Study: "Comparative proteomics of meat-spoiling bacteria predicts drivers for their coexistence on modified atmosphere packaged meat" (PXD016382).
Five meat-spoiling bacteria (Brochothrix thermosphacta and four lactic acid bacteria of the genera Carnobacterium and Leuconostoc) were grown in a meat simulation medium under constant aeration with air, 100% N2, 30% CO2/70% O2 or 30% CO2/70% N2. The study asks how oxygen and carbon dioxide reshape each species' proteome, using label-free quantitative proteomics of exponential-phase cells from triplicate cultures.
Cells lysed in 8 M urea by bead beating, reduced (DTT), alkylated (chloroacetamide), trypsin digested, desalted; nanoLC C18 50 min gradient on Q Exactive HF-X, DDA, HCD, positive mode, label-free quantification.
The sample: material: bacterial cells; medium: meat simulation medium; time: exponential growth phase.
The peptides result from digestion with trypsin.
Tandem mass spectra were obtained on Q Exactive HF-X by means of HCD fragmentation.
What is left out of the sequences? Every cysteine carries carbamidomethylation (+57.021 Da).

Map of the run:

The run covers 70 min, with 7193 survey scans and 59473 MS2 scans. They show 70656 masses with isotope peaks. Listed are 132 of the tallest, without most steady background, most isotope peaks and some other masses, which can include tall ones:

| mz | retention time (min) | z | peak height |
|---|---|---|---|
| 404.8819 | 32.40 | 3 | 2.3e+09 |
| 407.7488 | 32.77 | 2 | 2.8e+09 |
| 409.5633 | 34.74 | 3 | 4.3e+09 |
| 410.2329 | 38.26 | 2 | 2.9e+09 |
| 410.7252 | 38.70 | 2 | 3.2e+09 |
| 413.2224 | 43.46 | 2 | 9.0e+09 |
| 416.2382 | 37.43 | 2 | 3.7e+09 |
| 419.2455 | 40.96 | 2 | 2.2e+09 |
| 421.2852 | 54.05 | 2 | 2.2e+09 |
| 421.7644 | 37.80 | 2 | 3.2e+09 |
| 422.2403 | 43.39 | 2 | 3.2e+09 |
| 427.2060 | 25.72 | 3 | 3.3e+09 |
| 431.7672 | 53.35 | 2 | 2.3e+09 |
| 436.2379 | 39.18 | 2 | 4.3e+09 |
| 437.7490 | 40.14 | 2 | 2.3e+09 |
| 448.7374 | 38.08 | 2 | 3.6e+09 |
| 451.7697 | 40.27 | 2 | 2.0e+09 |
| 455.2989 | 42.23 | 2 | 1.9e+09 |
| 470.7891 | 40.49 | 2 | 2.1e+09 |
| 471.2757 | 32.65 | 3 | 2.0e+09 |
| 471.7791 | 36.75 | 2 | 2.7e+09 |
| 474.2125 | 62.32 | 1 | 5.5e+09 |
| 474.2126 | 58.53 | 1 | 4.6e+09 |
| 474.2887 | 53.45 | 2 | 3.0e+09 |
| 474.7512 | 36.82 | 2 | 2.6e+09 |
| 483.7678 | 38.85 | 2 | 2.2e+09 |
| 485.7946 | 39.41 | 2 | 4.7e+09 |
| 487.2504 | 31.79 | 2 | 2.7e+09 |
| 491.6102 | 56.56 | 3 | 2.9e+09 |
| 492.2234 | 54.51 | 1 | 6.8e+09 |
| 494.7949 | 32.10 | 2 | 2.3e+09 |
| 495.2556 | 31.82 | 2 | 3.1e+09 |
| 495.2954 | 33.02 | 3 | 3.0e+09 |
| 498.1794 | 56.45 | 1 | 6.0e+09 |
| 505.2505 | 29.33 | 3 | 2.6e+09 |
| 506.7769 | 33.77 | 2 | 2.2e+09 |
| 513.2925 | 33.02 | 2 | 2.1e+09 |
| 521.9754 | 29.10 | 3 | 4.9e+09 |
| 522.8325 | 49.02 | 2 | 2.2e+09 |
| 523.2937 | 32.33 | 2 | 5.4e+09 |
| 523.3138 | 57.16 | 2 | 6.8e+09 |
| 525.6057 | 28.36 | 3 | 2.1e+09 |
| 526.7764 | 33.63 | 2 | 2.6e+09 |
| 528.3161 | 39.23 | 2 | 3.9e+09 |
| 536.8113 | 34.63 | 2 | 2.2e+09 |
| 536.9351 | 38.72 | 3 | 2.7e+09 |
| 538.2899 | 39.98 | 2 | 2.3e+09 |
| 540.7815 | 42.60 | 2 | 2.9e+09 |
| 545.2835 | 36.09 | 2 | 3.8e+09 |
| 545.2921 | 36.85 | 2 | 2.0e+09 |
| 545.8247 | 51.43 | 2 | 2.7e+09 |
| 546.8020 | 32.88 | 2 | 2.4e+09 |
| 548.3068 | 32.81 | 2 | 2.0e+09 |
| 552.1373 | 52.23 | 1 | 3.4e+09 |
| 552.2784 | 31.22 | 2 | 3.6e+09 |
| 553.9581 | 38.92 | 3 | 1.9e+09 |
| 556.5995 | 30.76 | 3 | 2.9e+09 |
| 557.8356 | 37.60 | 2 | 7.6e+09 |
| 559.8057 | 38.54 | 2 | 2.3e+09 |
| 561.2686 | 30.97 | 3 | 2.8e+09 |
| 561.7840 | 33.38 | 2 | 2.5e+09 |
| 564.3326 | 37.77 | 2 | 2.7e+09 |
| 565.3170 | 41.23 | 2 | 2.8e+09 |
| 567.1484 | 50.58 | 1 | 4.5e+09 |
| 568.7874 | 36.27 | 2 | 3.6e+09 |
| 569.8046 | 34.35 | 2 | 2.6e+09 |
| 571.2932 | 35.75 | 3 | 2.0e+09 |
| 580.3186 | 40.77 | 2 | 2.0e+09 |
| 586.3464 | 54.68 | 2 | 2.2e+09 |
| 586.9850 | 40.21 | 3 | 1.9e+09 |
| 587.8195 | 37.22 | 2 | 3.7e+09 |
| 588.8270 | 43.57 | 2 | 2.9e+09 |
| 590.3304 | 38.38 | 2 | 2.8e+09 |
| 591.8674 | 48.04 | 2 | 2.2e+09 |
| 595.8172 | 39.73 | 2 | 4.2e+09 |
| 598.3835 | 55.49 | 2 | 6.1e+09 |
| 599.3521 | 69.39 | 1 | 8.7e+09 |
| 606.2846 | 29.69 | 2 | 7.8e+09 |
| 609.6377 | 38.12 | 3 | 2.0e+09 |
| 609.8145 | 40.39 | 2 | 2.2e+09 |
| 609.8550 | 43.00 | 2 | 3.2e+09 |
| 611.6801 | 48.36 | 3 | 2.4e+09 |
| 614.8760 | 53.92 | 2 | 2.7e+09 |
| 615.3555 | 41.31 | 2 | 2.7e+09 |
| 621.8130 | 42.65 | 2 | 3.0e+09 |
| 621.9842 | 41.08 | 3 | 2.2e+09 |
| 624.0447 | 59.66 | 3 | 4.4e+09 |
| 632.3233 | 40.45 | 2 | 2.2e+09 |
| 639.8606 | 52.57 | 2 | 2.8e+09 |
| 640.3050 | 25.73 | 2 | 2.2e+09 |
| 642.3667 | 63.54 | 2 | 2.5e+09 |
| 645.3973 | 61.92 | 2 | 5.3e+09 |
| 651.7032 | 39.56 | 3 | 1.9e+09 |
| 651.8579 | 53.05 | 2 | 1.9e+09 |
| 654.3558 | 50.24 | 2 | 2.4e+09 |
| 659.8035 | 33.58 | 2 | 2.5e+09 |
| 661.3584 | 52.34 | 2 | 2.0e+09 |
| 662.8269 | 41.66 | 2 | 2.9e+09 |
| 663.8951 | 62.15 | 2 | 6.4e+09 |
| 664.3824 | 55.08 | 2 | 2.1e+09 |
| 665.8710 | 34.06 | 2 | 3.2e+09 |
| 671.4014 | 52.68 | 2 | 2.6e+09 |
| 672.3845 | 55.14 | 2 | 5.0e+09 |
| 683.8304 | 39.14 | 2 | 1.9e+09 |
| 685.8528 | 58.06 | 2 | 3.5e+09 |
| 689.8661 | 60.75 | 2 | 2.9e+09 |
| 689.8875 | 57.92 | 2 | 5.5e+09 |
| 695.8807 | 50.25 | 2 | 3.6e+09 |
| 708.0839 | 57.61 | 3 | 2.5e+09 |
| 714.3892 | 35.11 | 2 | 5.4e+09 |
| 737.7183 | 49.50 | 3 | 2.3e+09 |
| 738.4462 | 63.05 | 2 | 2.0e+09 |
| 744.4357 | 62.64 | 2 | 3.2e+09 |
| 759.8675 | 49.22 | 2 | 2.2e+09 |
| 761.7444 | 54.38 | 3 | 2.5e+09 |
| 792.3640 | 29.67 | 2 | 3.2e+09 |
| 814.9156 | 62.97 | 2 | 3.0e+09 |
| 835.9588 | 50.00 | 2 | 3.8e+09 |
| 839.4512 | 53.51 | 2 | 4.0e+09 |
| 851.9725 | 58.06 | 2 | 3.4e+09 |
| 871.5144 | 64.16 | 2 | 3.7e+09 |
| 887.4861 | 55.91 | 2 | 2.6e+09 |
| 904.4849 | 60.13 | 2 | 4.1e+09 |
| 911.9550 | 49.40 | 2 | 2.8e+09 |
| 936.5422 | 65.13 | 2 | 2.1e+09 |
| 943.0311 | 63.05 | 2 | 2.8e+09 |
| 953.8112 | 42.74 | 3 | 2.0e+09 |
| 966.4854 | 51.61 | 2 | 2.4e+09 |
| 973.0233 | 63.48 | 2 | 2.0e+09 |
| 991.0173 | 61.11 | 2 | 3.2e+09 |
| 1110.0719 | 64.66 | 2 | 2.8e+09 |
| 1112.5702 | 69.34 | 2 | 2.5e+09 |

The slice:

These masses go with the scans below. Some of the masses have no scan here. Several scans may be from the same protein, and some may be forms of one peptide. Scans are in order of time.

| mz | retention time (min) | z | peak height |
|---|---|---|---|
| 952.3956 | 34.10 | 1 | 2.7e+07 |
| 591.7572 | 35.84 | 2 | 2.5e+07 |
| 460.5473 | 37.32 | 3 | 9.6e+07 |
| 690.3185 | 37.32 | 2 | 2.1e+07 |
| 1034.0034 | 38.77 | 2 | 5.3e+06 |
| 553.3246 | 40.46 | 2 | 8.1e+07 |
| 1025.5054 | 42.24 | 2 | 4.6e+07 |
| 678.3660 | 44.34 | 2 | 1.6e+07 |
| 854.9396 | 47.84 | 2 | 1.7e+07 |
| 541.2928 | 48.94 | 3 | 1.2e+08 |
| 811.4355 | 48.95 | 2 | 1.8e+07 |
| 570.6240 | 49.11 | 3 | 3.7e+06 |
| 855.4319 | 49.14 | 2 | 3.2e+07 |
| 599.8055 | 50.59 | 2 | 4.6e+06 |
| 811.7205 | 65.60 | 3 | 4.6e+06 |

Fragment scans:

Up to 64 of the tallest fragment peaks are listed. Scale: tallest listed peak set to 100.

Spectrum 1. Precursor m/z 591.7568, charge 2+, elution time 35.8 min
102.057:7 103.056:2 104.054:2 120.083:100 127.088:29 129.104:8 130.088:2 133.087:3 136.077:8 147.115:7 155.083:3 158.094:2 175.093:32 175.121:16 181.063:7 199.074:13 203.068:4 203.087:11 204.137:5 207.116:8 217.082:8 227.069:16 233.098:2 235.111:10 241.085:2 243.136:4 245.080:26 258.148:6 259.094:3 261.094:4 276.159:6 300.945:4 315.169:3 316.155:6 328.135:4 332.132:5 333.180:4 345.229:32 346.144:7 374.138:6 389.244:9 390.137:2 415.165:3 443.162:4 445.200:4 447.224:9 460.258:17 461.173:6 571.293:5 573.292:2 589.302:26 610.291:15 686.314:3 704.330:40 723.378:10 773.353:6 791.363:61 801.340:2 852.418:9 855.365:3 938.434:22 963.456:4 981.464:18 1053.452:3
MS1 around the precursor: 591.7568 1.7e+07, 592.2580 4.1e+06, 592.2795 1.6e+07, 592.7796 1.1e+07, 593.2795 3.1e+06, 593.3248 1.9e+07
Leading candidate: EDFSDEDGIR, 0.99
Source protein: ABC-F family ATPase (CKN69_04110, A0A2R7ZUQ6)
Peak assignments:
102.057 7 a1
103.056 2 ?
104.054 2 ?
120.083 100 F immonium
127.088 29 ?
129.104 8 ?
130.088 2 ?
133.087 3 ?
136.077 8 ?
147.115 7 ?
155.083 3 ?
158.094 2 y1-NH3
175.093 32 ?
175.121 16 y1
181.063 7 ?
199.074 13 ?
203.068 4 internal SD
203.087 11 ?
204.137 5 ?
207.116 8 internal FS-CO
217.082 8 a2
227.069 16 b2-H2O
233.098 2 ?
235.111 10 internal FS
241.085 2 ?
243.136 4 ?
245.080 26 b2
258.148 6 ?
259.094 3 ?
261.094 4 ?
276.159 6 ?
300.945 4 ?
315.169 3 ?
316.155 6 ?
328.135 4 ?
332.132 5 ?
333.180 4 ?
345.229 32 y3
346.144 7 ?
374.138 6 b3-H2O
389.244 9 ?
390.137 2 ?
415.165 3 ?
443.162 4 ?
445.200 4 ?
447.224 9 ?
460.258 17 y4
461.173 6 b4-H2O
571.293 5 y5-H2O
573.292 2 ?
589.302 26 y5
610.291 15 ?
686.314 3 y6-H2O
704.330 40 y6
723.378 10 ?
773.353 6 y7-H2O
791.363 61 y7
801.340 2 ?
852.418 9 ?
855.365 3 ?
938.434 22 y8
963.456 4 ?
981.464 18 ?
1053.452 3 ?
Likely also present: AMEELYNEGK, charge 2, m/z 592.28; its peaks: y1 147.115, b2 203.087, y2 204.137, b3 332.132, y3 333.180, y4 447.224, y5 610.291, y6 723.378, y7 852.418, y8 981.464

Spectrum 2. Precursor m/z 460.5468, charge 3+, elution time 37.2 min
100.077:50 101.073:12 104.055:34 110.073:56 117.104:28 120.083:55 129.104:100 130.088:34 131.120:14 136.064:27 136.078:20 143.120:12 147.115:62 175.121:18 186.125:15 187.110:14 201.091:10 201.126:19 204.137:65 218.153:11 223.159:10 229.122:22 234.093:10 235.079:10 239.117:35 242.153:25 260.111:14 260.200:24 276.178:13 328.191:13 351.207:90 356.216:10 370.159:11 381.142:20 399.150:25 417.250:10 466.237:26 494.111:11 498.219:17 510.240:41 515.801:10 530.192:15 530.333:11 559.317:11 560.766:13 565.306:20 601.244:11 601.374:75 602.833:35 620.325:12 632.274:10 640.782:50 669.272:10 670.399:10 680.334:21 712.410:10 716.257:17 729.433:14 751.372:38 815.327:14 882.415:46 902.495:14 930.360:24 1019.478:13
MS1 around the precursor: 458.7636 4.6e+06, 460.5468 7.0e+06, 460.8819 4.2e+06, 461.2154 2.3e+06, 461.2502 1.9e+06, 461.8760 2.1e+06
Leading candidate: VCTHMADVDFGK, 0.99
Source protein: ABC-F family ATPase (CKN69_04110, A0A2R7ZUQ6)
Peak assignments:
100.077 50 ?
101.073 12 ?
104.055 34 M immonium
110.073 56 H immonium
117.104 28 ?
120.083 55 F immonium
129.104 100 y1-H2O
130.088 34 y1-NH3
131.120 14 ?
136.064 27 ?
136.078 20 ?
143.120 12 ?
147.115 62 y1
175.121 18 ?
186.125 15 y2-H2O
187.110 14 y2-NH3
201.091 10 ?
201.126 19 ?
204.137 65 y2
218.153 11 ?
223.159 10 ?
229.122 22 ?
234.093 10 ?
235.079 10 ?
239.117 35 internal TH
242.153 25 ?
260.111 14 b2
260.200 24 ?
276.178 13 ?
328.191 13 ?
351.207 90 y3
356.216 10 ?
370.159 11 internal THM
381.142 20 internal CTH-H2O
399.150 25 internal CTH
417.250 10 ?
466.237 26 y4
494.111 11 ?
498.219 17 b4
510.240 41 y9^2
515.801 10 ?
530.192 15 internal CTHM
530.333 11 ?
559.317 11 ?
560.766 13 y10^2
565.306 20 y5
601.244 11 ?
601.374 75 ?
602.833 35 ?
620.325 12 ?
632.274 10 y11-NH3^2
640.782 50 y11^2
669.272 10 ?
670.399 10 ?
680.334 21 y6
712.410 10 ?
716.257 17 ?
729.433 14 ?
751.372 38 y7
815.327 14 b7
882.415 46 y8
902.495 14 ?
930.360 24 ?
1019.478 13 y9

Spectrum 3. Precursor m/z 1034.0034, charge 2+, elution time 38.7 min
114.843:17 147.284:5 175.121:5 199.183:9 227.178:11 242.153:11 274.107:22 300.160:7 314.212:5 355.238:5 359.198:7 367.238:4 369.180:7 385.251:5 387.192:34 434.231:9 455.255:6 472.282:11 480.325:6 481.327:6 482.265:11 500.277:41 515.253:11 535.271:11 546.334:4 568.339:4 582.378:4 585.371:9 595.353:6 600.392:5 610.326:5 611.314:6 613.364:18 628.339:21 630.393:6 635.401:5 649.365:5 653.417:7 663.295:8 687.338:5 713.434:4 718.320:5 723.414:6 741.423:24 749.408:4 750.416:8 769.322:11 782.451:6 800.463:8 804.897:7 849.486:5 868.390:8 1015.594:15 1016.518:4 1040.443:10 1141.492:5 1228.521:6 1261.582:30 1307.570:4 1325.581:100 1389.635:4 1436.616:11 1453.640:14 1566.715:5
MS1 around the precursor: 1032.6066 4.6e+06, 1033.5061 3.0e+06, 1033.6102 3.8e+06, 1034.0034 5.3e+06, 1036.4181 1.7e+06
Leading candidate: ILSGEIQPSTGDVSM(+15.99)SSGER via the M+1 peak, 0.99
Source protein: ABC-F family ATPase (CKN69_04110, A0A2R7ZUQ6)
Peak assignments:
114.843 17 ?
147.284 5 ?
175.121 5 y1
199.183 9 a2
227.178 11 b2
242.153 11 internal IQ
274.107 22 internal SGE
300.160 7 internal GEI
314.212 5 b3
355.238 5 ?
359.198 7 ?
367.238 4 ?
369.180 7 ?
385.251 5 ?
387.192 34 internal LSGE
434.231 9 ?
455.255 6 ?
472.282 11 a5
480.325 6 ?
481.327 6 ?
482.265 11 b5-H2O
500.277 41 b5
515.253 11 ?
535.271 11 ?
546.334 4 ?
568.339 4 ?
582.378 4 ?
585.371 9 a6
595.353 6 b6-H2O
600.392 5 ?
610.326 5 ?
611.314 6 ?
613.364 18 b6
628.339 21 ?
630.393 6 ?
635.401 5 ?
649.365 5 ?
653.417 7 ?
663.295 8 y13^2
687.338 5 ?
713.434 4 ?
718.320 5 y14-H2O^2
723.414 6 b7-H2O
741.423 24 b7
749.408 4 ?
750.416 8 ?
769.322 11 y7
782.451 6 ?
800.463 8 ?
804.897 7 ?
849.486 5 ?
868.390 8 y8
1015.594 15 ?
1016.518 4 ?
1040.443 10 y10
1141.492 5 y11
1228.521 6 y12
1261.582 30 y13-CH4SO
1307.570 4 y13-H2O
1325.581 100 y13
1389.635 4 y14-CH4SO
1436.616 11 y14-NH3
1453.640 14 y14
1566.715 5 y15

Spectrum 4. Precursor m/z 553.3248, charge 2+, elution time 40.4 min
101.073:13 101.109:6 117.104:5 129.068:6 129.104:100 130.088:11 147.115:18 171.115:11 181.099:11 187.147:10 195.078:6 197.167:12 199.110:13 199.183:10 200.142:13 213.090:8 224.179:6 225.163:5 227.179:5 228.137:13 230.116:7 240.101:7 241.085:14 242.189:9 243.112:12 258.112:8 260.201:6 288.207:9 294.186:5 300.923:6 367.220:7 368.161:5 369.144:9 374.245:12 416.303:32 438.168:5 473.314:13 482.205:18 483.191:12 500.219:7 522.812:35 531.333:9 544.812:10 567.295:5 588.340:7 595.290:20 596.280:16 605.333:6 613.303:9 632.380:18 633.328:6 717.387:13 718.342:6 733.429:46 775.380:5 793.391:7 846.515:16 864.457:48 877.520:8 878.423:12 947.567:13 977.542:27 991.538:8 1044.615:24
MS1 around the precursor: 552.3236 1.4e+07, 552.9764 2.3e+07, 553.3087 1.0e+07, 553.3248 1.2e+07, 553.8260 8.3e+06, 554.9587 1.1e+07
Leading candidate: KLFEDVNIK, 0.99
Source protein: ABC-F family ATPase (CKN69_04110, A0A2R7ZUQ6)
Peak assignments:
101.073 13 ?
101.109 6 a1
117.104 5 ?
129.068 6 ?
129.104 100 y1-H2O
130.088 11 y1-NH3
147.115 18 y1
171.115 11 ?
181.099 11 ?
187.147 10 ?
195.078 6 ?
197.167 12 ?
199.110 13 ?
199.183 10 ?
200.142 13 ?
213.090 8 ?
224.179 6 b2-H2O
225.163 5 b2-NH3
227.179 5 ?
228.137 13 ?
230.116 7 ?
240.101 7 ?
241.085 14 ?
242.189 9 b2
243.112 12 ?
258.112 8 ?
260.201 6 y2
288.207 9 ?
294.186 5 ?
300.923 6 ?
367.220 7 ?
368.161 5 ?
369.144 9 ?
374.245 12 y3
416.303 32 ?
438.168 5 ?
473.314 13 y4
482.205 18 ?
483.191 12 ?
500.219 7 ?
522.812 35 ?
531.333 9 ?
544.812 10 parent-NH3^2
567.295 5 ?
588.340 7 y5
595.290 20 ?
596.280 16 ?
605.333 6 a5
613.303 9 ?
632.380 18 ?
633.328 6 b5
717.387 13 y6
718.342 6 ?
733.429 46 ?
775.380 5 ?
793.391 7 ?
846.515 16 ?
864.457 48 y7
877.520 8 ?
878.423 12 ?
947.567 13 ?
977.542 27 y8
991.538 8 ?
1044.615 24 ?
Likely also present: QEQNIPTITTDLRK, charge 3, m/z 552.98; its peaks: b2 258.112, y3 416.303, b4 500.219, y4 531.333, b5 613.303, y5 632.380, y6 733.429, y7 846.515, y8 947.567, y9 1044.615

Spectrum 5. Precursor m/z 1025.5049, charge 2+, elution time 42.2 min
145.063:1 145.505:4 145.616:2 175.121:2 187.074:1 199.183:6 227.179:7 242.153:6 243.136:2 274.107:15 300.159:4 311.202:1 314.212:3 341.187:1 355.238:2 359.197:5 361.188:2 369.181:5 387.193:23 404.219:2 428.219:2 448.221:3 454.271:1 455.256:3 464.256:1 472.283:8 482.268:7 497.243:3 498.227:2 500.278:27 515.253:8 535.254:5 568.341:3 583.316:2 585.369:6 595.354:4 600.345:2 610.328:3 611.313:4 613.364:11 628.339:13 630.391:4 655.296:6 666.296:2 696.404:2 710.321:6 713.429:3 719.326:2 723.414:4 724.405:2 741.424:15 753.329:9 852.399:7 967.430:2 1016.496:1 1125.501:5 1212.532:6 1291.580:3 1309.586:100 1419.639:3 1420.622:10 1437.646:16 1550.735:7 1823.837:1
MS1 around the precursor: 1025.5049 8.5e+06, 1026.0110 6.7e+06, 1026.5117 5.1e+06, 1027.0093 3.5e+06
Leading candidate: ILSGEIQPSTGDVSMSSGER, 0.99
Source protein: ABC-F family ATPase (CKN69_04110, A0A2R7ZUQ6)
Peak assignments:
145.063 1 internal SG
145.505 4 ?
145.616 2 ?
175.121 2 y1
187.074 1 internal GE
199.183 6 a2
227.179 7 b2
242.153 6 internal IQ
243.136 2 internal EI
274.107 15 internal SGE
300.159 4 internal GEI
311.202 1 ?
314.212 3 b3
341.187 1 ?
355.238 2 ?
359.197 5 ?
361.188 2 y3
369.181 5 ?
387.193 23 internal LSGE
404.219 2 ?
428.219 2 internal GEIQ
448.221 3 y4
454.271 1 ?
455.256 3 ?
464.256 1 ?
472.283 8 a5
482.268 7 b5-H2O
497.243 3 ?
498.227 2 ?
500.278 27 b5
515.253 8 ?
535.254 5 y5
568.341 3 ?
583.316 2 ?
585.369 6 a6
595.354 4 b6-H2O
600.345 2 ?
610.328 3 ?
611.313 4 ?
613.364 11 b6
628.339 13 ?
630.391 4 ?
655.296 6 y13^2
666.296 2 y6
696.404 2 ?
710.321 6 y14-H2O^2
713.429 3 a7
719.326 2 y14^2
723.414 4 b7-H2O
724.405 2 ?
741.424 15 b7
753.329 9 y7
852.399 7 y8
967.430 2 y9
1016.496 1 parent-H2O^2
1125.501 5 y11
1212.532 6 y12
1291.580 3 y13-H2O
1309.586 100 y13
1419.639 3 y14-H2O
1420.622 10 y14-NH3
1437.646 16 y14
1550.735 7 y15
1823.837 1 y18

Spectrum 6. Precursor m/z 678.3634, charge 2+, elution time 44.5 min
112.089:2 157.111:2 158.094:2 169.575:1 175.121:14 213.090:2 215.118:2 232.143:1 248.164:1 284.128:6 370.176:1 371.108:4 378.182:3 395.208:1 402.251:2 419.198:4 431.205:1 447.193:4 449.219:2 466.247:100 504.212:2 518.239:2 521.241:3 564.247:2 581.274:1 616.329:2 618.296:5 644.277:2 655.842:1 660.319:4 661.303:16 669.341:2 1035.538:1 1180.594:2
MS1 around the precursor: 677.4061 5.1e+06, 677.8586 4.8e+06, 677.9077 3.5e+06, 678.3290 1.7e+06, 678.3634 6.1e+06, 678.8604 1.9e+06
Leading candidate: RYPFVGFTPDR via the M+1 peak, 0.40 or other, 0.60
Source protein: ABC-F family ATPase (CKN69_04110, A0A2R7ZUQ6), if the peptide is right
Peak assignments:
112.089 2 ?
157.111 2 ?
158.094 2 y1-NH3
169.575 1 ?
175.121 14 y1
213.090 2 ?
215.118 2 ?
232.143 1 ?
248.164 1 ?
284.128 6 ?
370.176 1 y3-NH3
371.108 4 ?
378.182 3 ?
395.208 1 ?
402.251 2 ?
419.198 4 ?
431.205 1 ?
447.193 4 ?
449.219 2 ?
466.247 100 ?
504.212 2 ?
518.239 2 ?
521.241 3 ?
564.247 2 ?
581.274 1 ?
616.329 2 ?
618.296 5 y5-NH3
644.277 2 ?
655.842 1 ?
660.319 4 ?
661.303 16 ?
669.341 2 parent-NH3^2
1035.538 1 y9
1180.594 2 b10

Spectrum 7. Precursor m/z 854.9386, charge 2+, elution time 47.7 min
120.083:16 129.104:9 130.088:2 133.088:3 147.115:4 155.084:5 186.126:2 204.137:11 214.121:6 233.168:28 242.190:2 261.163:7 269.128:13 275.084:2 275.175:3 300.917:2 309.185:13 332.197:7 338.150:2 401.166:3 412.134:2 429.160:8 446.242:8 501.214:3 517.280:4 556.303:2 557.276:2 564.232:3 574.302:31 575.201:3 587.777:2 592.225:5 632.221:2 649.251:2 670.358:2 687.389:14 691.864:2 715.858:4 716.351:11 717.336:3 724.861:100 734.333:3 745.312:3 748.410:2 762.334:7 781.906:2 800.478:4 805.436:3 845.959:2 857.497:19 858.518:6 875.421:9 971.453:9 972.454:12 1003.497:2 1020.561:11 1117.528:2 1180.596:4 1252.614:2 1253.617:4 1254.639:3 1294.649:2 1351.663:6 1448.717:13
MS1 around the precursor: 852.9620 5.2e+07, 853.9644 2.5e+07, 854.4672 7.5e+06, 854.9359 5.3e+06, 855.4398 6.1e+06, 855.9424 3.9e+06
Leading candidate: FIPGNCYGLIGANGAGK, 0.99
Source protein: ABC-F family ATPase (CKN69_04110, A0A2R7ZUQ6)
Peak assignments:
120.083 16 F immonium
129.104 9 y1-H2O
130.088 2 y1-NH3
133.088 3 ?
147.115 4 y1
155.084 5 internal PG
186.126 2 y2-H2O
204.137 11 y2
214.121 6 ?
233.168 28 a2
242.190 2 ?
261.163 7 b2
269.128 13 internal PGN
275.084 2 internal NC
275.175 3 y3
300.917 2 ?
309.185 13 ?
332.197 7 y4
338.150 2 ?
401.166 3 ?
412.134 2 ?
429.160 8 internal PGNC
446.242 8 y5
501.214 3 ?
517.280 4 y6
556.303 2 ?
557.276 2 y7-NH3
564.232 3 ?
574.302 31 y7
575.201 3 ?
587.777 2 ?
592.225 5 internal PGNCY
632.221 2 ?
649.251 2 internal PGNCYG
670.358 2 y8-NH3
687.389 14 y8
691.864 2 ?
715.858 4 ?
716.351 11 y15-NH3^2
717.336 3 ?
724.861 100 y15^2
734.333 3 ?
745.312 3 ?
748.410 2 ?
762.334 7 ?
781.906 2 ?
800.478 4 y9
805.436 3 ?
845.959 2 ?
857.497 19 y10
858.518 6 ?
875.421 9 ?
971.453 9 ?
972.454 12 ?
1003.497 2 ?
1020.561 11 y11
1117.528 2 ?
1180.596 4 y12
1252.614 2 ?
1253.617 4 ?
1254.639 3 ?
1294.649 2 y13
1351.663 6 y14
1448.717 13 y15

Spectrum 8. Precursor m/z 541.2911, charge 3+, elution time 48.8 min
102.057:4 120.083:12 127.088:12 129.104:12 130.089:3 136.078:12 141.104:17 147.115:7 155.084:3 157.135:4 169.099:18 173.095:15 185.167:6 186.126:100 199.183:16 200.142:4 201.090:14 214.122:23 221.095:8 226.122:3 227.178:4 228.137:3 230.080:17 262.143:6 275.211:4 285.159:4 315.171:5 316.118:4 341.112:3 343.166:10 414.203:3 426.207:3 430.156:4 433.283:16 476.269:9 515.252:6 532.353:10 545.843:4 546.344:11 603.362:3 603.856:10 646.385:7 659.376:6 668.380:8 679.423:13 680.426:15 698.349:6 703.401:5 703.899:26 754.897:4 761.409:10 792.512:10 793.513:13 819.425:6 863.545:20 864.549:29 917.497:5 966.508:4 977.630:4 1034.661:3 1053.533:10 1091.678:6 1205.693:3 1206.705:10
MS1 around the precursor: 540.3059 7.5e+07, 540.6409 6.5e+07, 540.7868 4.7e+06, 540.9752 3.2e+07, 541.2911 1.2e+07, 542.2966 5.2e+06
Leading candidate: ILDNISFSLNKDDK, 0.90
Source protein: ABC-F family ATPase (CKN69_04110, A0A2R7ZUQ6)
Peak assignments:
102.057 4 ?
120.083 12 F immonium
127.088 12 ?
129.104 12 y1-H2O
130.089 3 y1-NH3
136.078 12 ?
141.104 17 ?
147.115 7 y1
155.084 3 ?
157.135 4 ?
169.099 18 ?
173.095 15 ?
185.167 6 ?
186.126 100 ?
199.183 16 a2
200.142 4 ?
201.090 14 ?
214.122 23 ?
221.095 8 ?
226.122 3 ?
227.178 4 b2
228.137 3 ?
230.080 17 ?
262.143 6 y2
275.211 4 ?
285.159 4 ?
315.171 5 ?
316.118 4 ?
341.112 3 ?
343.166 10 ?
414.203 3 ?
426.207 3 ?
430.156 4 ?
433.283 16 ?
476.269 9 ?
515.252 6 ?
532.353 10 ?
545.843 4 ?
546.344 11 ?
603.362 3 ?
603.856 10 ?
646.385 7 ?
659.376 6 ?
668.380 8 ?
679.423 13 ?
680.426 15 ?
698.349 6 y12^2
703.401 5 ?
703.899 26 ?
754.897 4 y13^2
761.409 10 ?
792.512 10 ?
793.513 13 ?
819.425 6 y7
863.545 20 ?
864.549 29 ?
917.497 5 ?
966.508 4 y8
977.630 4 ?
1034.661 3 ?
1053.533 10 y9
1091.678 6 ?
1205.693 3 ?
1206.705 10 ?
Likely also present: NVAEDGGIALFVGTKK, charge 3, m/z 540.31; its peaks: b2 214.122, y2 275.211, b3 285.159, b4 414.203, y4 433.283, y5 532.353, y6 679.423, y7 792.512, y8 863.545

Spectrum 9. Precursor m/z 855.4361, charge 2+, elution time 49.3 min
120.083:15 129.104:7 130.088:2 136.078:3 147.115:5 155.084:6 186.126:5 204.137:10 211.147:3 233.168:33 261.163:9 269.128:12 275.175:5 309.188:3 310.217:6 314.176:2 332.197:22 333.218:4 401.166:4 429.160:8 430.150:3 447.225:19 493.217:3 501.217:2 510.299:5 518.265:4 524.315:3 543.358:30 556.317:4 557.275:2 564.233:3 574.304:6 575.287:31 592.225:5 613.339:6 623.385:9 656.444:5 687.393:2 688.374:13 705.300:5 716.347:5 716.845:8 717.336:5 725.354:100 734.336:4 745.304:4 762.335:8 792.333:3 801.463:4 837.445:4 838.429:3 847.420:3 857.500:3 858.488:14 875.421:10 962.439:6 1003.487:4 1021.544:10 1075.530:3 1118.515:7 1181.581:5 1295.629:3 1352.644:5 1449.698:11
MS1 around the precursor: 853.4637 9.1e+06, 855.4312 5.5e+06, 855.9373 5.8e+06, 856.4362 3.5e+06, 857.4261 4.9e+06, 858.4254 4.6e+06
Relative to scan 7, the neutral mass is about 1.00 Da heavier. Shared peaks include scan 7's b2, y1, y2, y3 and y4. Shifted by that mass: scan 7's y5 to 447.225, y6 to 518.265, y7 to 575.287, y8 to 688.374, y9 to 801.463.
Leading candidate: FIPGNCYGLIGAN(+0.98)GAGK, 0.99
Source protein: ABC-F family ATPase (CKN69_04110, A0A2R7ZUQ6)
Peak assignments:
120.083 15 F immonium
129.104 7 y1-H2O
130.088 2 y1-NH3
136.078 3 Y immonium
147.115 5 y1
155.084 6 internal PG
186.126 5 y2-H2O
204.137 10 y2
211.147 3 internal IP
233.168 33 a2
261.163 9 b2
269.128 12 internal PGN
275.175 5 y3
309.188 3 ?
310.217 6 ?
314.176 2 ?
332.197 22 y4
333.218 4 ?
401.166 4 ?
429.160 8 internal PGNC
430.150 3 ?
447.225 19 y5
493.217 3 ?
501.217 2 ?
510.299 5 ?
518.265 4 y6
524.315 3 ?
543.358 30 ?
556.317 4 ?
557.275 2 ?
564.233 3 ?
574.304 6 ?
575.287 31 y7
592.225 5 internal PGNCY
613.339 6 ?
623.385 9 ?
656.444 5 ?
687.393 2 ?
688.374 13 y8
705.300 5 ?
716.347 5 ?
716.845 8 y15-NH3^2
717.336 5 ?
725.354 100 y15^2
734.336 4 ?
745.304 4 ?
762.335 8 ?
792.333 3 ?
801.463 4 y9
837.445 4 ?
838.429 3 ?
847.420 3 ?
857.500 3 ?
858.488 14 y10
875.421 10 ?
962.439 6 ?
1003.487 4 ?
1021.544 10 y11
1075.530 3 ?
1118.515 7 ?
1181.581 5 y12
1295.629 3 y13
1352.644 5 y14
1449.698 11 y15

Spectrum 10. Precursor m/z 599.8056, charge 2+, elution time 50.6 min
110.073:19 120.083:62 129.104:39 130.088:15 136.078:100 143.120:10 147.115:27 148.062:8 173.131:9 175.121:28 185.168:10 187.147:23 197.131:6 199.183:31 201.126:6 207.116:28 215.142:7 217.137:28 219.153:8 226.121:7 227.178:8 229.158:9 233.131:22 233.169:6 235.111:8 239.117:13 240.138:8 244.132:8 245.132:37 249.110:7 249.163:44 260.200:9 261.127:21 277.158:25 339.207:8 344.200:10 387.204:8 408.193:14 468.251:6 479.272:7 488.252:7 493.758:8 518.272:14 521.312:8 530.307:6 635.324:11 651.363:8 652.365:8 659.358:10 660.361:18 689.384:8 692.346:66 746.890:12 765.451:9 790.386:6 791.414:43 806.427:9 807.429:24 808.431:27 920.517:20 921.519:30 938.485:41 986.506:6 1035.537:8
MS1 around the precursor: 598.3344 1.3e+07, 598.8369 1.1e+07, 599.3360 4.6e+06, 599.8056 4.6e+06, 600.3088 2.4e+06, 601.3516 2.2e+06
Leading candidate: YPFVGFTPDR, 0.99
Source protein: ABC-F family ATPase (CKN69_04110, A0A2R7ZUQ6)
Peak assignments:
110.073 19 ?
120.083 62 F immonium
129.104 39 ?
130.088 15 ?
136.078 100 Y immonium
143.120 10 ?
147.115 27 ?
148.062 8 ?
173.131 9 ?
175.121 28 y1
185.168 10 ?
187.147 23 ?
197.131 6 ?
199.183 31 ?
201.126 6 ?
207.116 28 ?
215.142 7 ?
217.137 28 ?
219.153 8 ?
226.121 7 ?
227.178 8 ?
229.158 9 ?
233.131 22 a2
233.169 6 ?
235.111 8 ?
239.117 13 ?
240.138 8 ?
244.132 8 ?
245.132 37 ?
249.110 7 ?
249.163 44 ?
260.200 9 ?
261.127 21 b2
277.158 25 ?
339.207 8 ?
344.200 10 internal PFV
387.204 8 y3
408.193 14 b3
468.251 6 ?
479.272 7 ?
488.252 7 y4
493.758 8 ?
518.272 14 y9^2
521.312 8 ?
530.307 6 ?
635.324 11 y5
651.363 8 ?
652.365 8 ?
659.358 10 ?
660.361 18 ?
689.384 8 ?
692.346 66 y6
746.890 12 ?
765.451 9 ?
790.386 6 ?
791.414 43 y7
806.427 9 ?
807.429 24 ?
808.431 27 ?
920.517 20 ?
921.519 30 ?
938.485 41 y8
986.506 6 ?
1035.537 8 y9

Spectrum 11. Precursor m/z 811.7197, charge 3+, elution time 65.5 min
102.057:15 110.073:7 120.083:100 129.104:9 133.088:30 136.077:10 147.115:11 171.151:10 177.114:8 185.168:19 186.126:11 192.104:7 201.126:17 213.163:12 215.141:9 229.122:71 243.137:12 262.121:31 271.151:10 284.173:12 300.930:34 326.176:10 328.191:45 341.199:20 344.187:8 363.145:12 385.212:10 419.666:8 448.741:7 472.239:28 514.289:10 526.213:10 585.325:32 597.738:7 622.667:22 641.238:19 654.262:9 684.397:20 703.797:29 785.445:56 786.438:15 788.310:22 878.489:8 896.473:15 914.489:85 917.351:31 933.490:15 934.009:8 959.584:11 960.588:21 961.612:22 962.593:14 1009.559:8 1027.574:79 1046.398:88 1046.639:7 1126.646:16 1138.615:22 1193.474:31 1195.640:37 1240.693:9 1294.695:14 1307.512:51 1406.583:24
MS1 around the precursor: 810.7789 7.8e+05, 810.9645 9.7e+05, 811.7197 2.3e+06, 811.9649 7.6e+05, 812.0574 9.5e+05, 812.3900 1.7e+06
Leading candidate: (-17.03)-QNHYDFEEFNVLETVIMGHK, 0.99
Source protein: ABC-F family ATPase (CKN69_04110, A0A2R7ZUQ6)
Peak assignments:
102.057 15 E immonium
110.073 7 H immonium
120.083 100 F immonium
129.104 9 y1-H2O
133.088 30 ?
136.077 10 Y immonium
147.115 11 y1
171.151 10 ?
177.114 8 ?
185.168 19 internal VL-CO
186.126 11 ?
192.104 7 ?
201.126 17 internal TV
213.163 12 internal VL
215.141 9 internal LE-CO
229.122 71 ?
243.137 12 internal LE
262.121 31 internal FN
271.151 10 ?
284.173 12 y2
300.930 34 ?
326.176 10 internal LET-H2O
328.191 45 ?
341.199 20 y3
344.187 8 internal LET
363.145 12 b3
385.212 10 ?
419.666 8 ?
448.741 7 y8-H2O^2
472.239 28 y4
514.289 10 y9^2
526.213 10 b4
585.325 32 y5
597.738 7 ?
622.667 22 ?
641.238 19 b5
654.262 9 b10^2
684.397 20 y6
703.797 29 b11^2
785.445 56 y7
786.438 15 ?
788.310 22 b6
878.489 8 ?
896.473 15 y8-H2O
914.489 85 y8
917.351 31 b7
933.490 15 ?
934.009 8 ?
959.584 11 ?
960.588 21 ?
961.612 22 ?
962.593 14 ?
1009.559 8 y9-H2O
1027.574 79 y9
1046.398 88 b8
1046.639 7 ?
1126.646 16 y10
1138.615 22 ?
1193.474 31 b9
1195.640 37 ?
1240.693 9 y11
1294.695 14 ?
1307.512 51 b10
1406.583 24 b11

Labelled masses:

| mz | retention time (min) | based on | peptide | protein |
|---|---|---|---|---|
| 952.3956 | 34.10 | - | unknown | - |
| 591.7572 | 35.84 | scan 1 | EDFSDEDGIR | ABC-F family ATPase (A0A2R7ZUQ6) |
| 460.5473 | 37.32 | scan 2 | VCTHMADVDFGK | ABC-F family ATPase (A0A2R7ZUQ6) |
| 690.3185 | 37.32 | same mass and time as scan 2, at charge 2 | VCTHMADVDFGK | ABC-F family ATPase (A0A2R7ZUQ6) |
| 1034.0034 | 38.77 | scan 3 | ILSGEIQPSTGDVSM(+15.99)SSGER via the M+1 peak | ABC-F family ATPase (A0A2R7ZUQ6) |
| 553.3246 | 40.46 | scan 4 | KLFEDVNIK | ABC-F family ATPase (A0A2R7ZUQ6) |
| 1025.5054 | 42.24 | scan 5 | ILSGEIQPSTGDVSMSSGER | ABC-F family ATPase (A0A2R7ZUQ6) |
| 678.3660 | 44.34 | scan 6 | RYPFVGFTPDR via the M+1 peak (only a guess) | ABC-F family ATPase (A0A2R7ZUQ6), if the peptide is right |
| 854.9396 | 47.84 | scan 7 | FIPGNCYGLIGANGAGK | ABC-F family ATPase (A0A2R7ZUQ6) |
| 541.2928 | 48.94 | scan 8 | ILDNISFSLNKDDK | ABC-F family ATPase (A0A2R7ZUQ6) |
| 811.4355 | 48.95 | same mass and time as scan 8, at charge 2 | ILDNISFSLNKDDK | ABC-F family ATPase (A0A2R7ZUQ6) |
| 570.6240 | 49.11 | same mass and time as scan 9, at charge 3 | FIPGNCYGLIGAN(+0.98)GAGK | ABC-F family ATPase (A0A2R7ZUQ6) |
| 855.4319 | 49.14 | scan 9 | FIPGNCYGLIGAN(+0.98)GAGK | ABC-F family ATPase (A0A2R7ZUQ6) |
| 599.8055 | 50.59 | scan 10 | YPFVGFTPDR | ABC-F family ATPase (A0A2R7ZUQ6) |
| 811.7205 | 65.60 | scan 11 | (-17.03)-QNHYDFEEFNVLETVIMGHK | ABC-F family ATPase (A0A2R7ZUQ6) |

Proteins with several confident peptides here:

- Scans 1, 2, 3, 4, 5, 7, 8, 9, 10 and 11: 8 peptides of ABC-F family ATPase (CKN69_04110, A0A2R7ZUQ6). These scans cover residues 15-40, 46-65, 71-90, 106-115, 218-229, 304-313 and 334-347 of its 542 residues. Scan 6 may belong here too.